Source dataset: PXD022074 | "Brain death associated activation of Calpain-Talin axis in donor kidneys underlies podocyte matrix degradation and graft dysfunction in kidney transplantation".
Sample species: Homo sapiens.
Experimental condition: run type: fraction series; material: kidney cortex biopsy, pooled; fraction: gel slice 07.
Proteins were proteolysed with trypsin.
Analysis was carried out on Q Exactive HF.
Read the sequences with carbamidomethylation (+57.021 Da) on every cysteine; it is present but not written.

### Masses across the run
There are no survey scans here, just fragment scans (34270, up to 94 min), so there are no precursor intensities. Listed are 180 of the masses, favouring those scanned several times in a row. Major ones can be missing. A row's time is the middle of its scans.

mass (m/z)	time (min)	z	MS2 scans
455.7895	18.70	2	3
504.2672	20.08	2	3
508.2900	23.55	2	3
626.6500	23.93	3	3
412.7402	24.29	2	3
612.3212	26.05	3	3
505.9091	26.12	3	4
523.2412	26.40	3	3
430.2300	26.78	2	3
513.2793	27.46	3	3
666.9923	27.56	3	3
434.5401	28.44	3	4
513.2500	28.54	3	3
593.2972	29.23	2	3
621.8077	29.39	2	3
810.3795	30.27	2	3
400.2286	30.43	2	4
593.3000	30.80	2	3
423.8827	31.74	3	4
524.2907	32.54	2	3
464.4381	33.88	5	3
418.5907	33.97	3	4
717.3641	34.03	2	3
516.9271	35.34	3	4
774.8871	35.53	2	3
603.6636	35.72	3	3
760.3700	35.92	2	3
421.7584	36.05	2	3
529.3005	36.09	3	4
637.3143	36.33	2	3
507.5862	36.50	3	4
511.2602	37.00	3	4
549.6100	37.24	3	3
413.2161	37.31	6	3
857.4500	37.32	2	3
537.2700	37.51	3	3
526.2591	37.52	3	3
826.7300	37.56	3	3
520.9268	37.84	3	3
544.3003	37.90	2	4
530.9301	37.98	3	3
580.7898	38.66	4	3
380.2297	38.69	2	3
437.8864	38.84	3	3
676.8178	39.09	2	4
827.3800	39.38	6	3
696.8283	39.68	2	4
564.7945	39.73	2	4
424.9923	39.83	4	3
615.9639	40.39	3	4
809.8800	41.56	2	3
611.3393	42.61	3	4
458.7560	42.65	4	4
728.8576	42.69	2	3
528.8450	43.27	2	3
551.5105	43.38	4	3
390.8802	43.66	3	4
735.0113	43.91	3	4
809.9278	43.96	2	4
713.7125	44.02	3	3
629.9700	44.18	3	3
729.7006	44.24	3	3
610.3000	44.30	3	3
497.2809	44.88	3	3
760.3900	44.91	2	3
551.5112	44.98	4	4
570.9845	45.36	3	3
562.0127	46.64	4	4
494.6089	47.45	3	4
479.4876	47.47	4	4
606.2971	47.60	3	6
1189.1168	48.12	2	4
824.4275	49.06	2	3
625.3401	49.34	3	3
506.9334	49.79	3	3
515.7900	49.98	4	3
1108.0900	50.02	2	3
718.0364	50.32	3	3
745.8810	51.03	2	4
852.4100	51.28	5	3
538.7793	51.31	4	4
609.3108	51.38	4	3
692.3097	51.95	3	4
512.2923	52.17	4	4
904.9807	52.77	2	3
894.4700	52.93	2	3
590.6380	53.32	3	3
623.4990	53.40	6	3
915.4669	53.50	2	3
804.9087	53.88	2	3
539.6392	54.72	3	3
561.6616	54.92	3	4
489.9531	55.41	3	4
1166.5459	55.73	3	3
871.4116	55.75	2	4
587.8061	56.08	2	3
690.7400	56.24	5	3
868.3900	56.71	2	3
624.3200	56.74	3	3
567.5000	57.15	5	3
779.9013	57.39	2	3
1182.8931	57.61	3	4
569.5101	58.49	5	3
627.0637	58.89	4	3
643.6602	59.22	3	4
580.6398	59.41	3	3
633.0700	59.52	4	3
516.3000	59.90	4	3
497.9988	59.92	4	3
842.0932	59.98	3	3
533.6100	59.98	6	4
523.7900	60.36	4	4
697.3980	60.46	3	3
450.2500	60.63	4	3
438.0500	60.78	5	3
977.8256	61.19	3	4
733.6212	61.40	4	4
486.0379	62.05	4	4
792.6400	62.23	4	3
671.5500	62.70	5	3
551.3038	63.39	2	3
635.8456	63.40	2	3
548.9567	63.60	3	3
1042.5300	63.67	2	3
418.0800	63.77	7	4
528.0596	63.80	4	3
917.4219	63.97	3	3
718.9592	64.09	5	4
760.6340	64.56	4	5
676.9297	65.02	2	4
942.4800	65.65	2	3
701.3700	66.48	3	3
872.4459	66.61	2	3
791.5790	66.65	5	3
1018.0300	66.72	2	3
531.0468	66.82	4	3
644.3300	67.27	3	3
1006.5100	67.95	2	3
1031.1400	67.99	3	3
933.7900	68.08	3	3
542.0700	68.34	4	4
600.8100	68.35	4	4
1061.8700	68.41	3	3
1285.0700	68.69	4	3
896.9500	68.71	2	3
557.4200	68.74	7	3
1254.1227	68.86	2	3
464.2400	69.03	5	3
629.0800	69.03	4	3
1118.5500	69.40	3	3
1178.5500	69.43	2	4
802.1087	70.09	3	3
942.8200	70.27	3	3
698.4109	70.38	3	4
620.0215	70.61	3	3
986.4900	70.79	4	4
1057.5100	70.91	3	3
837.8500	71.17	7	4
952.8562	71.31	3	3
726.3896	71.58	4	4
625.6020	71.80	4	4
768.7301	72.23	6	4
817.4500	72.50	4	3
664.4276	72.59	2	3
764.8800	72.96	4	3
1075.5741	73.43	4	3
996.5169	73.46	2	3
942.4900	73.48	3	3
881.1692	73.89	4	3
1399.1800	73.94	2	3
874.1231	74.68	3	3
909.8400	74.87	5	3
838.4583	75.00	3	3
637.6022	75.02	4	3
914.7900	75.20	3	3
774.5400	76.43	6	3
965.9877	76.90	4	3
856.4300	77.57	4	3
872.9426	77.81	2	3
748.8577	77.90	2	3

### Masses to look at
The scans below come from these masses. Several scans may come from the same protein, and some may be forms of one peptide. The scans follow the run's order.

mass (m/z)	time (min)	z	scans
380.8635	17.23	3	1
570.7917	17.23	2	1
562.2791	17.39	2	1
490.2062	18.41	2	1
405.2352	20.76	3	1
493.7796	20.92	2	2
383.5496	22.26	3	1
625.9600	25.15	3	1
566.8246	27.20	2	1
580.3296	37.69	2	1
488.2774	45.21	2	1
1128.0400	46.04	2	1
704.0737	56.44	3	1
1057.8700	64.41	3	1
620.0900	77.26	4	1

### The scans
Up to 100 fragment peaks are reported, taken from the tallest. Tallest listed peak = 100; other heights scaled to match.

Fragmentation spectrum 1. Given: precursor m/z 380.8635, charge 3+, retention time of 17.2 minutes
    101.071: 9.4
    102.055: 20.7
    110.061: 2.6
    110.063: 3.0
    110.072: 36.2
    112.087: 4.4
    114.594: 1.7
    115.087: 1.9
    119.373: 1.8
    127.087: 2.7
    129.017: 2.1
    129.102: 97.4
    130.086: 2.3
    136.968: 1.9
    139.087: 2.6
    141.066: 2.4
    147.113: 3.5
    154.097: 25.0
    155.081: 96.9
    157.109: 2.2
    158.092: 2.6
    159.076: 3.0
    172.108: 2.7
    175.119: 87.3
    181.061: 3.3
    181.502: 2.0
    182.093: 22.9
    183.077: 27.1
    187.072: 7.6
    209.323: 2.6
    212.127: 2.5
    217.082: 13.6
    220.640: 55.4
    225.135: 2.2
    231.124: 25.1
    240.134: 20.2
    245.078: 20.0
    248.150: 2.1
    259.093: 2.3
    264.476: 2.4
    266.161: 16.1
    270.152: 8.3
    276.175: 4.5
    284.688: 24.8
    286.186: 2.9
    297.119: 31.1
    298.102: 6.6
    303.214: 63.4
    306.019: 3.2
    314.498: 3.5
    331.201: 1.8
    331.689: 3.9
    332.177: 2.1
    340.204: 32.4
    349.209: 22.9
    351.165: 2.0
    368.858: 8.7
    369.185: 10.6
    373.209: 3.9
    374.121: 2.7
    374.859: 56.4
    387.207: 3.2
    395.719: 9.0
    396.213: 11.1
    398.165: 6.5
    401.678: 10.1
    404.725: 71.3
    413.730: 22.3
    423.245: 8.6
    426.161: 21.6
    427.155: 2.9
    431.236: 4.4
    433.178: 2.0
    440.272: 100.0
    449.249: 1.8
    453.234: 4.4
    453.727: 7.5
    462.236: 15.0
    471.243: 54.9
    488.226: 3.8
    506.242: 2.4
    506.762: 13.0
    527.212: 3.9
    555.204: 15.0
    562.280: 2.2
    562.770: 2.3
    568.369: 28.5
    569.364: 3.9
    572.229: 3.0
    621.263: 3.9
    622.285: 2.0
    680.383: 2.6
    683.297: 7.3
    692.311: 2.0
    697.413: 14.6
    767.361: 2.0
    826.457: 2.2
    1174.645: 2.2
Annotated peaks: 101.07 a1, 102.06 Imm-E, 110.07 Imm-H, 112.09 Imm-R-NH3, 157.11 y1-H2O, 158.09 y1-NH3, 159.08 int AD-CO, 172.11 a2, 175.12 y1, 182.09 b2-H2O, 183.08 b2-NH3, 187.07 int AD, 212.13 y3-NH3²⁺, 217.08 int DE-CO, 220.64 y3²⁺, 245.08 int DE, 259.09 int EE, 266.16 int KH, 276.18 y4-NH3²⁺, 284.69 y4²⁺, 286.19 y2-NH3, 297.12 b3-H2O, 298.10 b3-NH3, 303.21 y2, 314.50 y7³⁺, 340.20 y5-H2O²⁺, 349.21 y5²⁺, 374.12 int DEE, 374.86 prec-H2O³⁺, 404.73 y6-H2O²⁺, 413.73 y6²⁺, 423.25 y3-NH3, 426.16 b4-H2O, 440.27 y3, 462.24 y7-H2O²⁺, 471.24 y7²⁺, 506.76 y8²⁺, 555.20 b5-H2O, 568.37 y4, 680.38 y5-NH3, 683.30 b6-H2O, 697.41 y5, 826.46 y6
Candidates: {"QADEEKHKR": "99%"}
Source protein: Exportin-1 (XPO1, O14980)

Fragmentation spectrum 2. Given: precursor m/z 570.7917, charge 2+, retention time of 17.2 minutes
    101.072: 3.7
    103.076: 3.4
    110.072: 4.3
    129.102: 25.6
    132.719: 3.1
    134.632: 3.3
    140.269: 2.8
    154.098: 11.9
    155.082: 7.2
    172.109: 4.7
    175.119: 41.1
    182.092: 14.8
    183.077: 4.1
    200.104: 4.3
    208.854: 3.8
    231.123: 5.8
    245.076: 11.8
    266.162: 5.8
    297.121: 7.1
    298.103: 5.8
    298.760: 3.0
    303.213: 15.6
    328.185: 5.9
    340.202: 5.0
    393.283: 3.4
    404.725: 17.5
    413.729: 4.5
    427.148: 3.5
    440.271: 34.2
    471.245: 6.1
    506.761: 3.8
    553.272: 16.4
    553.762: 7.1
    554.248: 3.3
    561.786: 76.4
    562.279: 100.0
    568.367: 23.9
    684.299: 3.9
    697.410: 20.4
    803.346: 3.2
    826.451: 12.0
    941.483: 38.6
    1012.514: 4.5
The same neutral mass as scan 1, in a different charge state and at about the same time. Recurring here: that scan's y2, y3, y4, y5, y6, y6²⁺, y7²⁺ and y8²⁺.
Annotated peaks: 101.07 a1, 110.07 Imm-H, 172.11 a2, 175.12 y1, 182.09 b2-H2O, 183.08 b2-NH3, 200.10 b2, 245.08 int DE, 266.16 int KH, 297.12 b3-H2O, 298.10 b3-NH3, 303.21 y2, 340.20 y5-H2O²⁺, 404.73 y6-H2O²⁺, 413.73 y6²⁺, 427.15 b4-NH3, 440.27 y3, 471.25 y7²⁺, 506.76 y8²⁺, 561.79 prec-H2O²⁺, 562.28 prec-NH3²⁺, 568.37 y4, 697.41 y5, 826.45 y6, 941.48 y7, 1012.51 y8
Candidates: {"QADEEKHKR": "99%"}
Source protein: Exportin-1 (XPO1, O14980)

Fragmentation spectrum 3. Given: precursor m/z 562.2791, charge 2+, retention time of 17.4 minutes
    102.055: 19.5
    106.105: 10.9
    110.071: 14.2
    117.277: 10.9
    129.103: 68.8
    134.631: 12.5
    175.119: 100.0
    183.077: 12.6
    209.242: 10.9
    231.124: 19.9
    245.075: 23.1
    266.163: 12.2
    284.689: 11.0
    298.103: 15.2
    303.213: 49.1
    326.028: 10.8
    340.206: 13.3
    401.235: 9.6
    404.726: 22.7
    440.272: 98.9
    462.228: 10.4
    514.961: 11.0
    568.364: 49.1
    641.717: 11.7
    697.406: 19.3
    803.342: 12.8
Compared with scan 1, this peptide measures about 17.03 Da lighter. Shared peaks include scan 1's y1, y2, y3, y4, y4²⁺ and y5.
Annotated peaks: 102.06 Imm-E, 110.07 Imm-H, 175.12 y1, 183.08 b2, 245.08 int DE, 284.69 y4²⁺, 298.10 b3, 303.21 y2, 340.21 y5-H2O²⁺, 404.73 y6-H2O²⁺, 440.27 y3, 568.36 y4, 697.41 y5, 803.34 b7-H2O
Candidates: {"[Gln->pyro-Glu]-QADEEKHKR": "99%"}
Source protein: Exportin-1 (XPO1, O14980)

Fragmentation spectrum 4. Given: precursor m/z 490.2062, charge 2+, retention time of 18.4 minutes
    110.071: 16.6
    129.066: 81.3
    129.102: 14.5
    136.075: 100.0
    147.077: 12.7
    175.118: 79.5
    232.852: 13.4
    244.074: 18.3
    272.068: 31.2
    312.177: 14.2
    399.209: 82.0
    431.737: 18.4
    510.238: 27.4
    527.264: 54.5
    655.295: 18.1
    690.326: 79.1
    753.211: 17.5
Annotated peaks: 110.07 Imm-H, 136.08 Imm-Y, 175.12 y1, 272.07 b2-H2O, 312.18 y2, 399.21 y3, 510.24 y4-NH3, 527.26 y4, 690.33 y5
Candidates: {"ECYQSHR": "99%"}
Source protein: Programmed cell death 6-interacting protein (PDCD6IP, Q8WUM4)

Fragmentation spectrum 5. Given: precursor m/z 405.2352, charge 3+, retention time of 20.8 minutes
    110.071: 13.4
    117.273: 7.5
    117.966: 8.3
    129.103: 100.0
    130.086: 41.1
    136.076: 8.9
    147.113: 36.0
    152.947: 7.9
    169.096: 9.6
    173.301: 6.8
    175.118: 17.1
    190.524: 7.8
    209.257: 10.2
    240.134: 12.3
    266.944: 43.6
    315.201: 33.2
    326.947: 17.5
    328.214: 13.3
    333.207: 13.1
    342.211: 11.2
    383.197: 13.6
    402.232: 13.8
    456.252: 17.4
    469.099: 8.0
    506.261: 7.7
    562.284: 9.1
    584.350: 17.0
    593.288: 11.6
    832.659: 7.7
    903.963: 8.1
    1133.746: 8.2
Annotated peaks: 129.10 y1-H2O, 130.09 y1-NH3, 147.11 y1, 315.20 y3, 333.21 b6-H2O²⁺, 342.21 b6²⁺, 402.23 y4, 456.25 b4, 584.35 b5
Candidates: {"ARVEKVESPAK": "99%"}
Source protein: Staphylococcal nuclease domain-containing protein 1 (SND1, Q7KZF4)

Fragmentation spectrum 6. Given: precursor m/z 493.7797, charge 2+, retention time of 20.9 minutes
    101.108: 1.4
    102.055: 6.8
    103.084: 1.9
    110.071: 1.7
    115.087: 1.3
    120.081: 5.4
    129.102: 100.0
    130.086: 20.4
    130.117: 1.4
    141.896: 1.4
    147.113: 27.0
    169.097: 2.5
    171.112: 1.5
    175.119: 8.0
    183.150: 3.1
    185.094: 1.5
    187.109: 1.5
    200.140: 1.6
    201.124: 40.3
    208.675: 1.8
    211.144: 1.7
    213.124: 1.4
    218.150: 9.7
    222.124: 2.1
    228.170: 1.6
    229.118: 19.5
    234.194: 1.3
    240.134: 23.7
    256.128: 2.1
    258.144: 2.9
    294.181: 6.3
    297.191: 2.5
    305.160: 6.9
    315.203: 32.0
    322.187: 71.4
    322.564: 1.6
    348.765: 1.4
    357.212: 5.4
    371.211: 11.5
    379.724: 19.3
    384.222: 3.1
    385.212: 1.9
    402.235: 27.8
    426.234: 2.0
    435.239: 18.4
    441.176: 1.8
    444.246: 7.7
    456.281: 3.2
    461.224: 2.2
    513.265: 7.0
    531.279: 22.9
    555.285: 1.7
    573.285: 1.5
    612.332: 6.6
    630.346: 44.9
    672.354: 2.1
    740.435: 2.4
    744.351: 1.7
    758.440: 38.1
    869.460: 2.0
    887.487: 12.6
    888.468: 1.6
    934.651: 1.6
Compared with scan 5, this peptide measures about 227.14 Da lighter. The peaks in common include scan 5's y1, y3 and y4. Moved by the same mass: that scan's b4 to 229.12 (b2 here), b5 to 357.21 (b3 here).
Annotated peaks: 101.11 Imm-K, 102.06 Imm-E, 129.10 y1-H2O, 130.09 y1-NH3, 147.11 y1, 169.10 int PA, 185.09 int SP, 200.14 y2-H2O, 201.12 a2, 218.15 y2, 228.17 int KV, 229.12 b2, 240.13 int EK-H2O, 256.13 int SPA, 258.14 int EK, 297.19 y3-H2O, 315.20 y3, 357.21 b3, 371.21 y7-NH3²⁺, 379.72 y7²⁺, 384.22 y4-H2O, 385.21 b7²⁺, 402.24 y4, 435.24 y8-H2O²⁺, 444.25 y8²⁺, 456.28 b4, 513.27 y5-H2O, 531.28 y5, 612.33 y6-H2O, 630.35 y6, 672.35 b6, 740.44 y7-H2O, 758.44 y7, 887.49 y8
Candidates: {"VEKVESPAK": "99%"}
Source protein: Staphylococcal nuclease domain-containing protein 1 (SND1, Q7KZF4)

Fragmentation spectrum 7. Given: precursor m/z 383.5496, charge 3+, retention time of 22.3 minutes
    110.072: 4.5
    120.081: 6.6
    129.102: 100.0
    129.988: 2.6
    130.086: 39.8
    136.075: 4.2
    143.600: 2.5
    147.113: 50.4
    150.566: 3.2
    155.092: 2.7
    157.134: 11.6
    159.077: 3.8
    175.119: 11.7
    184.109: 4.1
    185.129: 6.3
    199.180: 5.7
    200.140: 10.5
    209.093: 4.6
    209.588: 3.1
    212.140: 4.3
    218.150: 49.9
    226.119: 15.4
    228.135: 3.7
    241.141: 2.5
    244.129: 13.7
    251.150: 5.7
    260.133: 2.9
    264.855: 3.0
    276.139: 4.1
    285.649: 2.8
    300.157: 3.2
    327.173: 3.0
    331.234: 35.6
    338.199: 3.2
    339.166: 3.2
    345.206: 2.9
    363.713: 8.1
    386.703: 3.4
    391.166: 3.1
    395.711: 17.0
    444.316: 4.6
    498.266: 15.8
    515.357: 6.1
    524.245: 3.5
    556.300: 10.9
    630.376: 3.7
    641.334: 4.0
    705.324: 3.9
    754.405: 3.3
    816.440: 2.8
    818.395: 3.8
Annotated peaks: 129.10 y1-H2O, 130.09 y1-NH3, 147.11 y1, 157.13 int AI-CO, 185.13 int AI, 200.14 y2-H2O, 218.15 y2, 226.12 b2-H2O, 244.13 b2, 260.13 b4²⁺, 276.14 int KM[Oxidation], 300.16 int DAI, 331.23 y3, 345.21 y9³⁺, 391.17 b3, 444.32 y4, 515.36 y5, 630.38 y6, 705.32 b6, 754.41 b7-CH4SO
Candidates: {"DKM[Oxidation]KDAIIAK": "99%"}
Source protein: Programmed cell death 6-interacting protein (PDCD6IP, Q8WUM4)

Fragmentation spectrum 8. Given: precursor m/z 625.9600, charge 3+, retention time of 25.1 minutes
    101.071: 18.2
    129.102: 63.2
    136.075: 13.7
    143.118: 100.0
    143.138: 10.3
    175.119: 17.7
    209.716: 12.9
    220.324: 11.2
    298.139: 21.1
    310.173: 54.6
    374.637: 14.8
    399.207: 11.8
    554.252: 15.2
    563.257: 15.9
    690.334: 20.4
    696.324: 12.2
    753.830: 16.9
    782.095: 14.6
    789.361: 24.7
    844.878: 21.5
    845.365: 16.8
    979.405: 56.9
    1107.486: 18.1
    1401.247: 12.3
Against scan 4, the neutral mass is about 896.46 Da heavier. Recurring here: that scan's y1, y3 and y5.
Annotated peaks: 101.07 Imm-Q, 136.08 Imm-Y, 143.12 a2, 175.12 y1, 399.21 y3, 554.25 y8²⁺, 690.33 y5, 696.32 y11²⁺, 753.83 y12²⁺, 789.36 y13²⁺, 844.88 y14-NH3²⁺, 979.41 y7, 1107.49 y8
Candidates: {"AVQADGQVKECYQSHR": "90%"}
Source protein: Programmed cell death 6-interacting protein (PDCD6IP, Q8WUM4)

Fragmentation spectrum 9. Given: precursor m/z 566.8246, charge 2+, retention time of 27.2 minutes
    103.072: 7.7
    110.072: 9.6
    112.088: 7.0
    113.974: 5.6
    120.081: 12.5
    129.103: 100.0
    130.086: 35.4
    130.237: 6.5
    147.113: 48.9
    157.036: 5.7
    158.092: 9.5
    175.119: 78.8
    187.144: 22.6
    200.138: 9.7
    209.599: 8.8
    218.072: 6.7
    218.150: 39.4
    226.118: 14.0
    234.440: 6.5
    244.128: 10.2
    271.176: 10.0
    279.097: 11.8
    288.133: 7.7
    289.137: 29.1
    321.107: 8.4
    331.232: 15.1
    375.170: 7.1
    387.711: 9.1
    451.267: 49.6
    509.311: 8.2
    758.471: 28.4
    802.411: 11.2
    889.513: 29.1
Against scan 7, this peptide measures about 15.99 Da lighter. The peaks in common include that scan's b2, y1, y2 and y3. Moved by the same mass: that scan's b3 to 375.17.
Annotated peaks: 129.10 y1-H2O, 130.09 y1-NH3, 147.11 y1, 200.14 y2-H2O, 218.15 y2, 226.12 b2-H2O, 244.13 b2, 331.23 y3, 375.17 b3, 509.31 y9²⁺, 758.47 y7, 802.41 b7, 889.51 y8
Candidates: {"DKMKDAIIAK": "99%"}
Source protein: Programmed cell death 6-interacting protein (PDCD6IP, Q8WUM4)

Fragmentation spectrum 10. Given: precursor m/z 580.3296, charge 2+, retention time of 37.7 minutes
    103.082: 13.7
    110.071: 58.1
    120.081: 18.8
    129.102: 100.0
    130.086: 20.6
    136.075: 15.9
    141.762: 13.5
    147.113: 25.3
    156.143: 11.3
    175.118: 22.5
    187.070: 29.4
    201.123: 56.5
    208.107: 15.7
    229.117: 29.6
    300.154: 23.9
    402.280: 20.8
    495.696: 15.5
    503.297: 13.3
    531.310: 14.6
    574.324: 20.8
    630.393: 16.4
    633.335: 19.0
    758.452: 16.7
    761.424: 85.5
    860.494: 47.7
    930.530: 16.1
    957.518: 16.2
Annotated peaks: 129.10 y1-H2O, 130.09 y1-NH3, 147.11 y1, 187.07 b2, 300.15 b3, 402.28 y3, 630.39 y5, 761.42 y6, 860.49 y7
Candidates: {"EGLVMVEVRK": "99%"}
Source protein: Staphylococcal nuclease domain-containing protein 1 (SND1, Q7KZF4)

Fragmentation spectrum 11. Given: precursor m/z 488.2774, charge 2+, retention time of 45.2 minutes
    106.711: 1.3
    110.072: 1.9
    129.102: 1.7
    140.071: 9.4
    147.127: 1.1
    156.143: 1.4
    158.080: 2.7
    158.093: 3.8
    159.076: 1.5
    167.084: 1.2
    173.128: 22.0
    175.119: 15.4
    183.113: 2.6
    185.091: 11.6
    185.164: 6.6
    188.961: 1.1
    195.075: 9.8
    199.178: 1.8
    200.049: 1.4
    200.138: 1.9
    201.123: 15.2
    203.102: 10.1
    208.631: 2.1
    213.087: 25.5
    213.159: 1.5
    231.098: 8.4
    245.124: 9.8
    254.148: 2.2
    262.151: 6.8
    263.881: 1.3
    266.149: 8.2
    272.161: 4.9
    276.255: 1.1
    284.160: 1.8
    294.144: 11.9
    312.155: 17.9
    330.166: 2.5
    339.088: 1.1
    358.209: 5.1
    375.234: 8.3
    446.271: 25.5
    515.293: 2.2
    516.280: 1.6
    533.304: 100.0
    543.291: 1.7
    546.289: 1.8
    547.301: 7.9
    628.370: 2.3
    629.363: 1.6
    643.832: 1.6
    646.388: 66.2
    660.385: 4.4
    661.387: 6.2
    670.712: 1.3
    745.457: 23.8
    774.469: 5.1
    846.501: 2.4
Annotated peaks: 158.09 y1-NH3, 159.08 int SA, 173.13 int TV-CO, 175.12 y1, 183.11 int TV-H2O, 185.16 int VL-CO, 201.12 int TV, 203.10 a2, 213.09 b2-H2O, 213.16 int VL, 231.10 b2, 245.12 y2-NH3, 254.15 int LSA-H2O, 262.15 y2, 272.16 int LSA, 312.16 b3-H2O, 330.17 b3, 358.21 y3-NH3, 375.23 y3, 446.27 y4, 515.29 y5-H2O, 516.28 y5-NH3, 533.30 y5, 628.37 y6-H2O, 629.36 y6-NH3, 646.39 y6, 745.46 y7, 846.50 y8
Candidates: {"ETVLSALSR": "99%"}
Source protein: Programmed cell death 6-interacting protein (PDCD6IP, Q8WUM4)

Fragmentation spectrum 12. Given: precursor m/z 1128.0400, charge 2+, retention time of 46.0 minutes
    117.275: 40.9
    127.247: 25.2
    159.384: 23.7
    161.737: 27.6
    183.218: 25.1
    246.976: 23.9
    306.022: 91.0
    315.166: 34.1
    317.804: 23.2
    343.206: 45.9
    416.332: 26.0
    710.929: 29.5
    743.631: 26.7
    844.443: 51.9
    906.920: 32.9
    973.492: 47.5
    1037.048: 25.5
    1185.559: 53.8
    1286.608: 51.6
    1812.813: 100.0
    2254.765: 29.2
Annotated peaks: 315.17 b4, 343.21 y3, 844.44 y7, 906.92 y16²⁺, 973.49 y8, 1185.56 y10, 1286.61 y11
Candidates: {"AAATQPDAKDTPDEPWAFPAR": "90%"}
Source protein: Staphylococcal nuclease domain-containing protein 1 (SND1, Q7KZF4)

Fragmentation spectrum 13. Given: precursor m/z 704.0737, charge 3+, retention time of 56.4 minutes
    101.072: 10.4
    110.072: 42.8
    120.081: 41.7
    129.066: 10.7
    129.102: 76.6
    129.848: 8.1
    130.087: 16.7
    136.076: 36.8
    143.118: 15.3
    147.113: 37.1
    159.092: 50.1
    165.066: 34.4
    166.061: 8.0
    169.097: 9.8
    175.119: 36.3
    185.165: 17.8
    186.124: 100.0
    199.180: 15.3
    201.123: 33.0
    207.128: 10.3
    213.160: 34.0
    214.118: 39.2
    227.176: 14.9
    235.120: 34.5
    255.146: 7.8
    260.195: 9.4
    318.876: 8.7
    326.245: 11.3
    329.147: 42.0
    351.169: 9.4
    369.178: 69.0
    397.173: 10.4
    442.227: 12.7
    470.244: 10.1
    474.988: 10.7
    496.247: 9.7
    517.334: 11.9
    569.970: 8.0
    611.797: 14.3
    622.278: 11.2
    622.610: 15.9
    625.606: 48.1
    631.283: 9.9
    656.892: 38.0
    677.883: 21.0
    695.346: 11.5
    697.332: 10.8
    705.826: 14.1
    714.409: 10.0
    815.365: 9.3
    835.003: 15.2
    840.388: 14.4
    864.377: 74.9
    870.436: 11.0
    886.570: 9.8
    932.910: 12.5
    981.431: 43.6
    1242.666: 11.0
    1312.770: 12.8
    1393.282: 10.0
Annotated peaks: 101.07 Imm-Q, 129.10 y1-H2O, 130.09 y1-NH3, 147.11 y1, 186.12 a2, 214.12 b2, 260.20 y2, 329.15 b3, 442.23 b4, 517.33 y5, 656.89 y12²⁺, 714.41 y13²⁺, 835.00 y15²⁺, 886.57 y8, 1312.77 y12
Candidates: {"NVDILKDPETVKQLGSILK": "99%"}
Source protein: Exportin-1 (XPO1, O14980)

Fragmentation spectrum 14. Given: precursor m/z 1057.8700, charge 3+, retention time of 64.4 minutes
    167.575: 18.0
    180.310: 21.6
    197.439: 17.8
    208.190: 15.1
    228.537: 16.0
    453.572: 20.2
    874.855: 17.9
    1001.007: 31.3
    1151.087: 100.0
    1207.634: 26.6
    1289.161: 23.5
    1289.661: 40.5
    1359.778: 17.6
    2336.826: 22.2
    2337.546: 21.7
Annotated peaks: 1001.01 y19²⁺, 1151.09 y22²⁺, 1207.63 y23²⁺, 1289.16 y24²⁺, 1289.66 y24²⁺+i
Candidates: {"EYGMIYLGKDTNGENIAESLVAEGLATRR selected as M+1": "60%"}
Source protein: Staphylococcal nuclease domain-containing protein 1 (SND1, Q7KZF4), if the peptide is right

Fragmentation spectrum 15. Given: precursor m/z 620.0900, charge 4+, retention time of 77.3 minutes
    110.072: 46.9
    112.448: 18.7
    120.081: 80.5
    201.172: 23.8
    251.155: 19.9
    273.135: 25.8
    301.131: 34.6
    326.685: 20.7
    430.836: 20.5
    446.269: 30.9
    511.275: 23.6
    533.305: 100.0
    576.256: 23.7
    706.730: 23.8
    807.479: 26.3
Annotated peaks: 110.07 Imm-H, 120.08 Imm-F, 273.14 a2, 301.13 b2, 446.27 y4, 533.31 y5, 576.26 b4, 807.48 y14²⁺
Candidates: {"HYQFASGAFLHIKETVLSALSR selected as M+2": "60%"}
Source protein: Programmed cell death 6-interacting protein (PDCD6IP, Q8WUM4), if the peptide is right

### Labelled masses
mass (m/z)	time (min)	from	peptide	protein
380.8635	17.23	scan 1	QADEEKHKR	XPO1
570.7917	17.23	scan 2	QADEEKHKR	XPO1
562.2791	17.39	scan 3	[Gln->pyro-Glu]-QADEEKHKR	XPO1
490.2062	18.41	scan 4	ECYQSHR	PDCD6IP
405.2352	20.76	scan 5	ARVEKVESPAK	SND1
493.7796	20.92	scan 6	VEKVESPAK	SND1
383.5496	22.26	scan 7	DKM[Oxidation]KDAIIAK	PDCD6IP
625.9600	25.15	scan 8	AVQADGQVKECYQSHR	PDCD6IP
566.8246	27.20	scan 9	DKMKDAIIAK	PDCD6IP
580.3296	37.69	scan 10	EGLVMVEVRK	SND1
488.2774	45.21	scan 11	ETVLSALSR	PDCD6IP
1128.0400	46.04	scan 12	AAATQPDAKDTPDEPWAFPAR	SND1
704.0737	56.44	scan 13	NVDILKDPETVKQLGSILK	XPO1
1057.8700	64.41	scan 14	EYGMIYLGKDTNGENIAESLVAEGLATRR selected as M+1 (uncertain)	SND1, if the peptide is right
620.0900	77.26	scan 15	HYQFASGAFLHIKETVLSALSR selected as M+2 (uncertain)	PDCD6IP, if the peptide is right

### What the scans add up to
- Scans 1, 2, 3 and 13: 2 peptides of Exportin-1 (XPO1, O14980). These scans cover residues 675-693 and 1044-1052 of its 1071 residues.
- Scans 4, 7, 8, 9 and 11: 4 peptides of Programmed cell death 6-interacting protein (PDCD6IP, Q8WUM4). These scans cover residues 165-173, 206-215 and 502-517 of its 868 residues. Scan 15 may belong here too.
- Scans 5, 6, 10 and 12: 4 peptides of Staphylococcal nuclease domain-containing protein 1 (SND1, Q7KZF4). These scans cover residues 63-83, 748-758 and 858-867 of its 910 residues. Scan 14 may belong here too.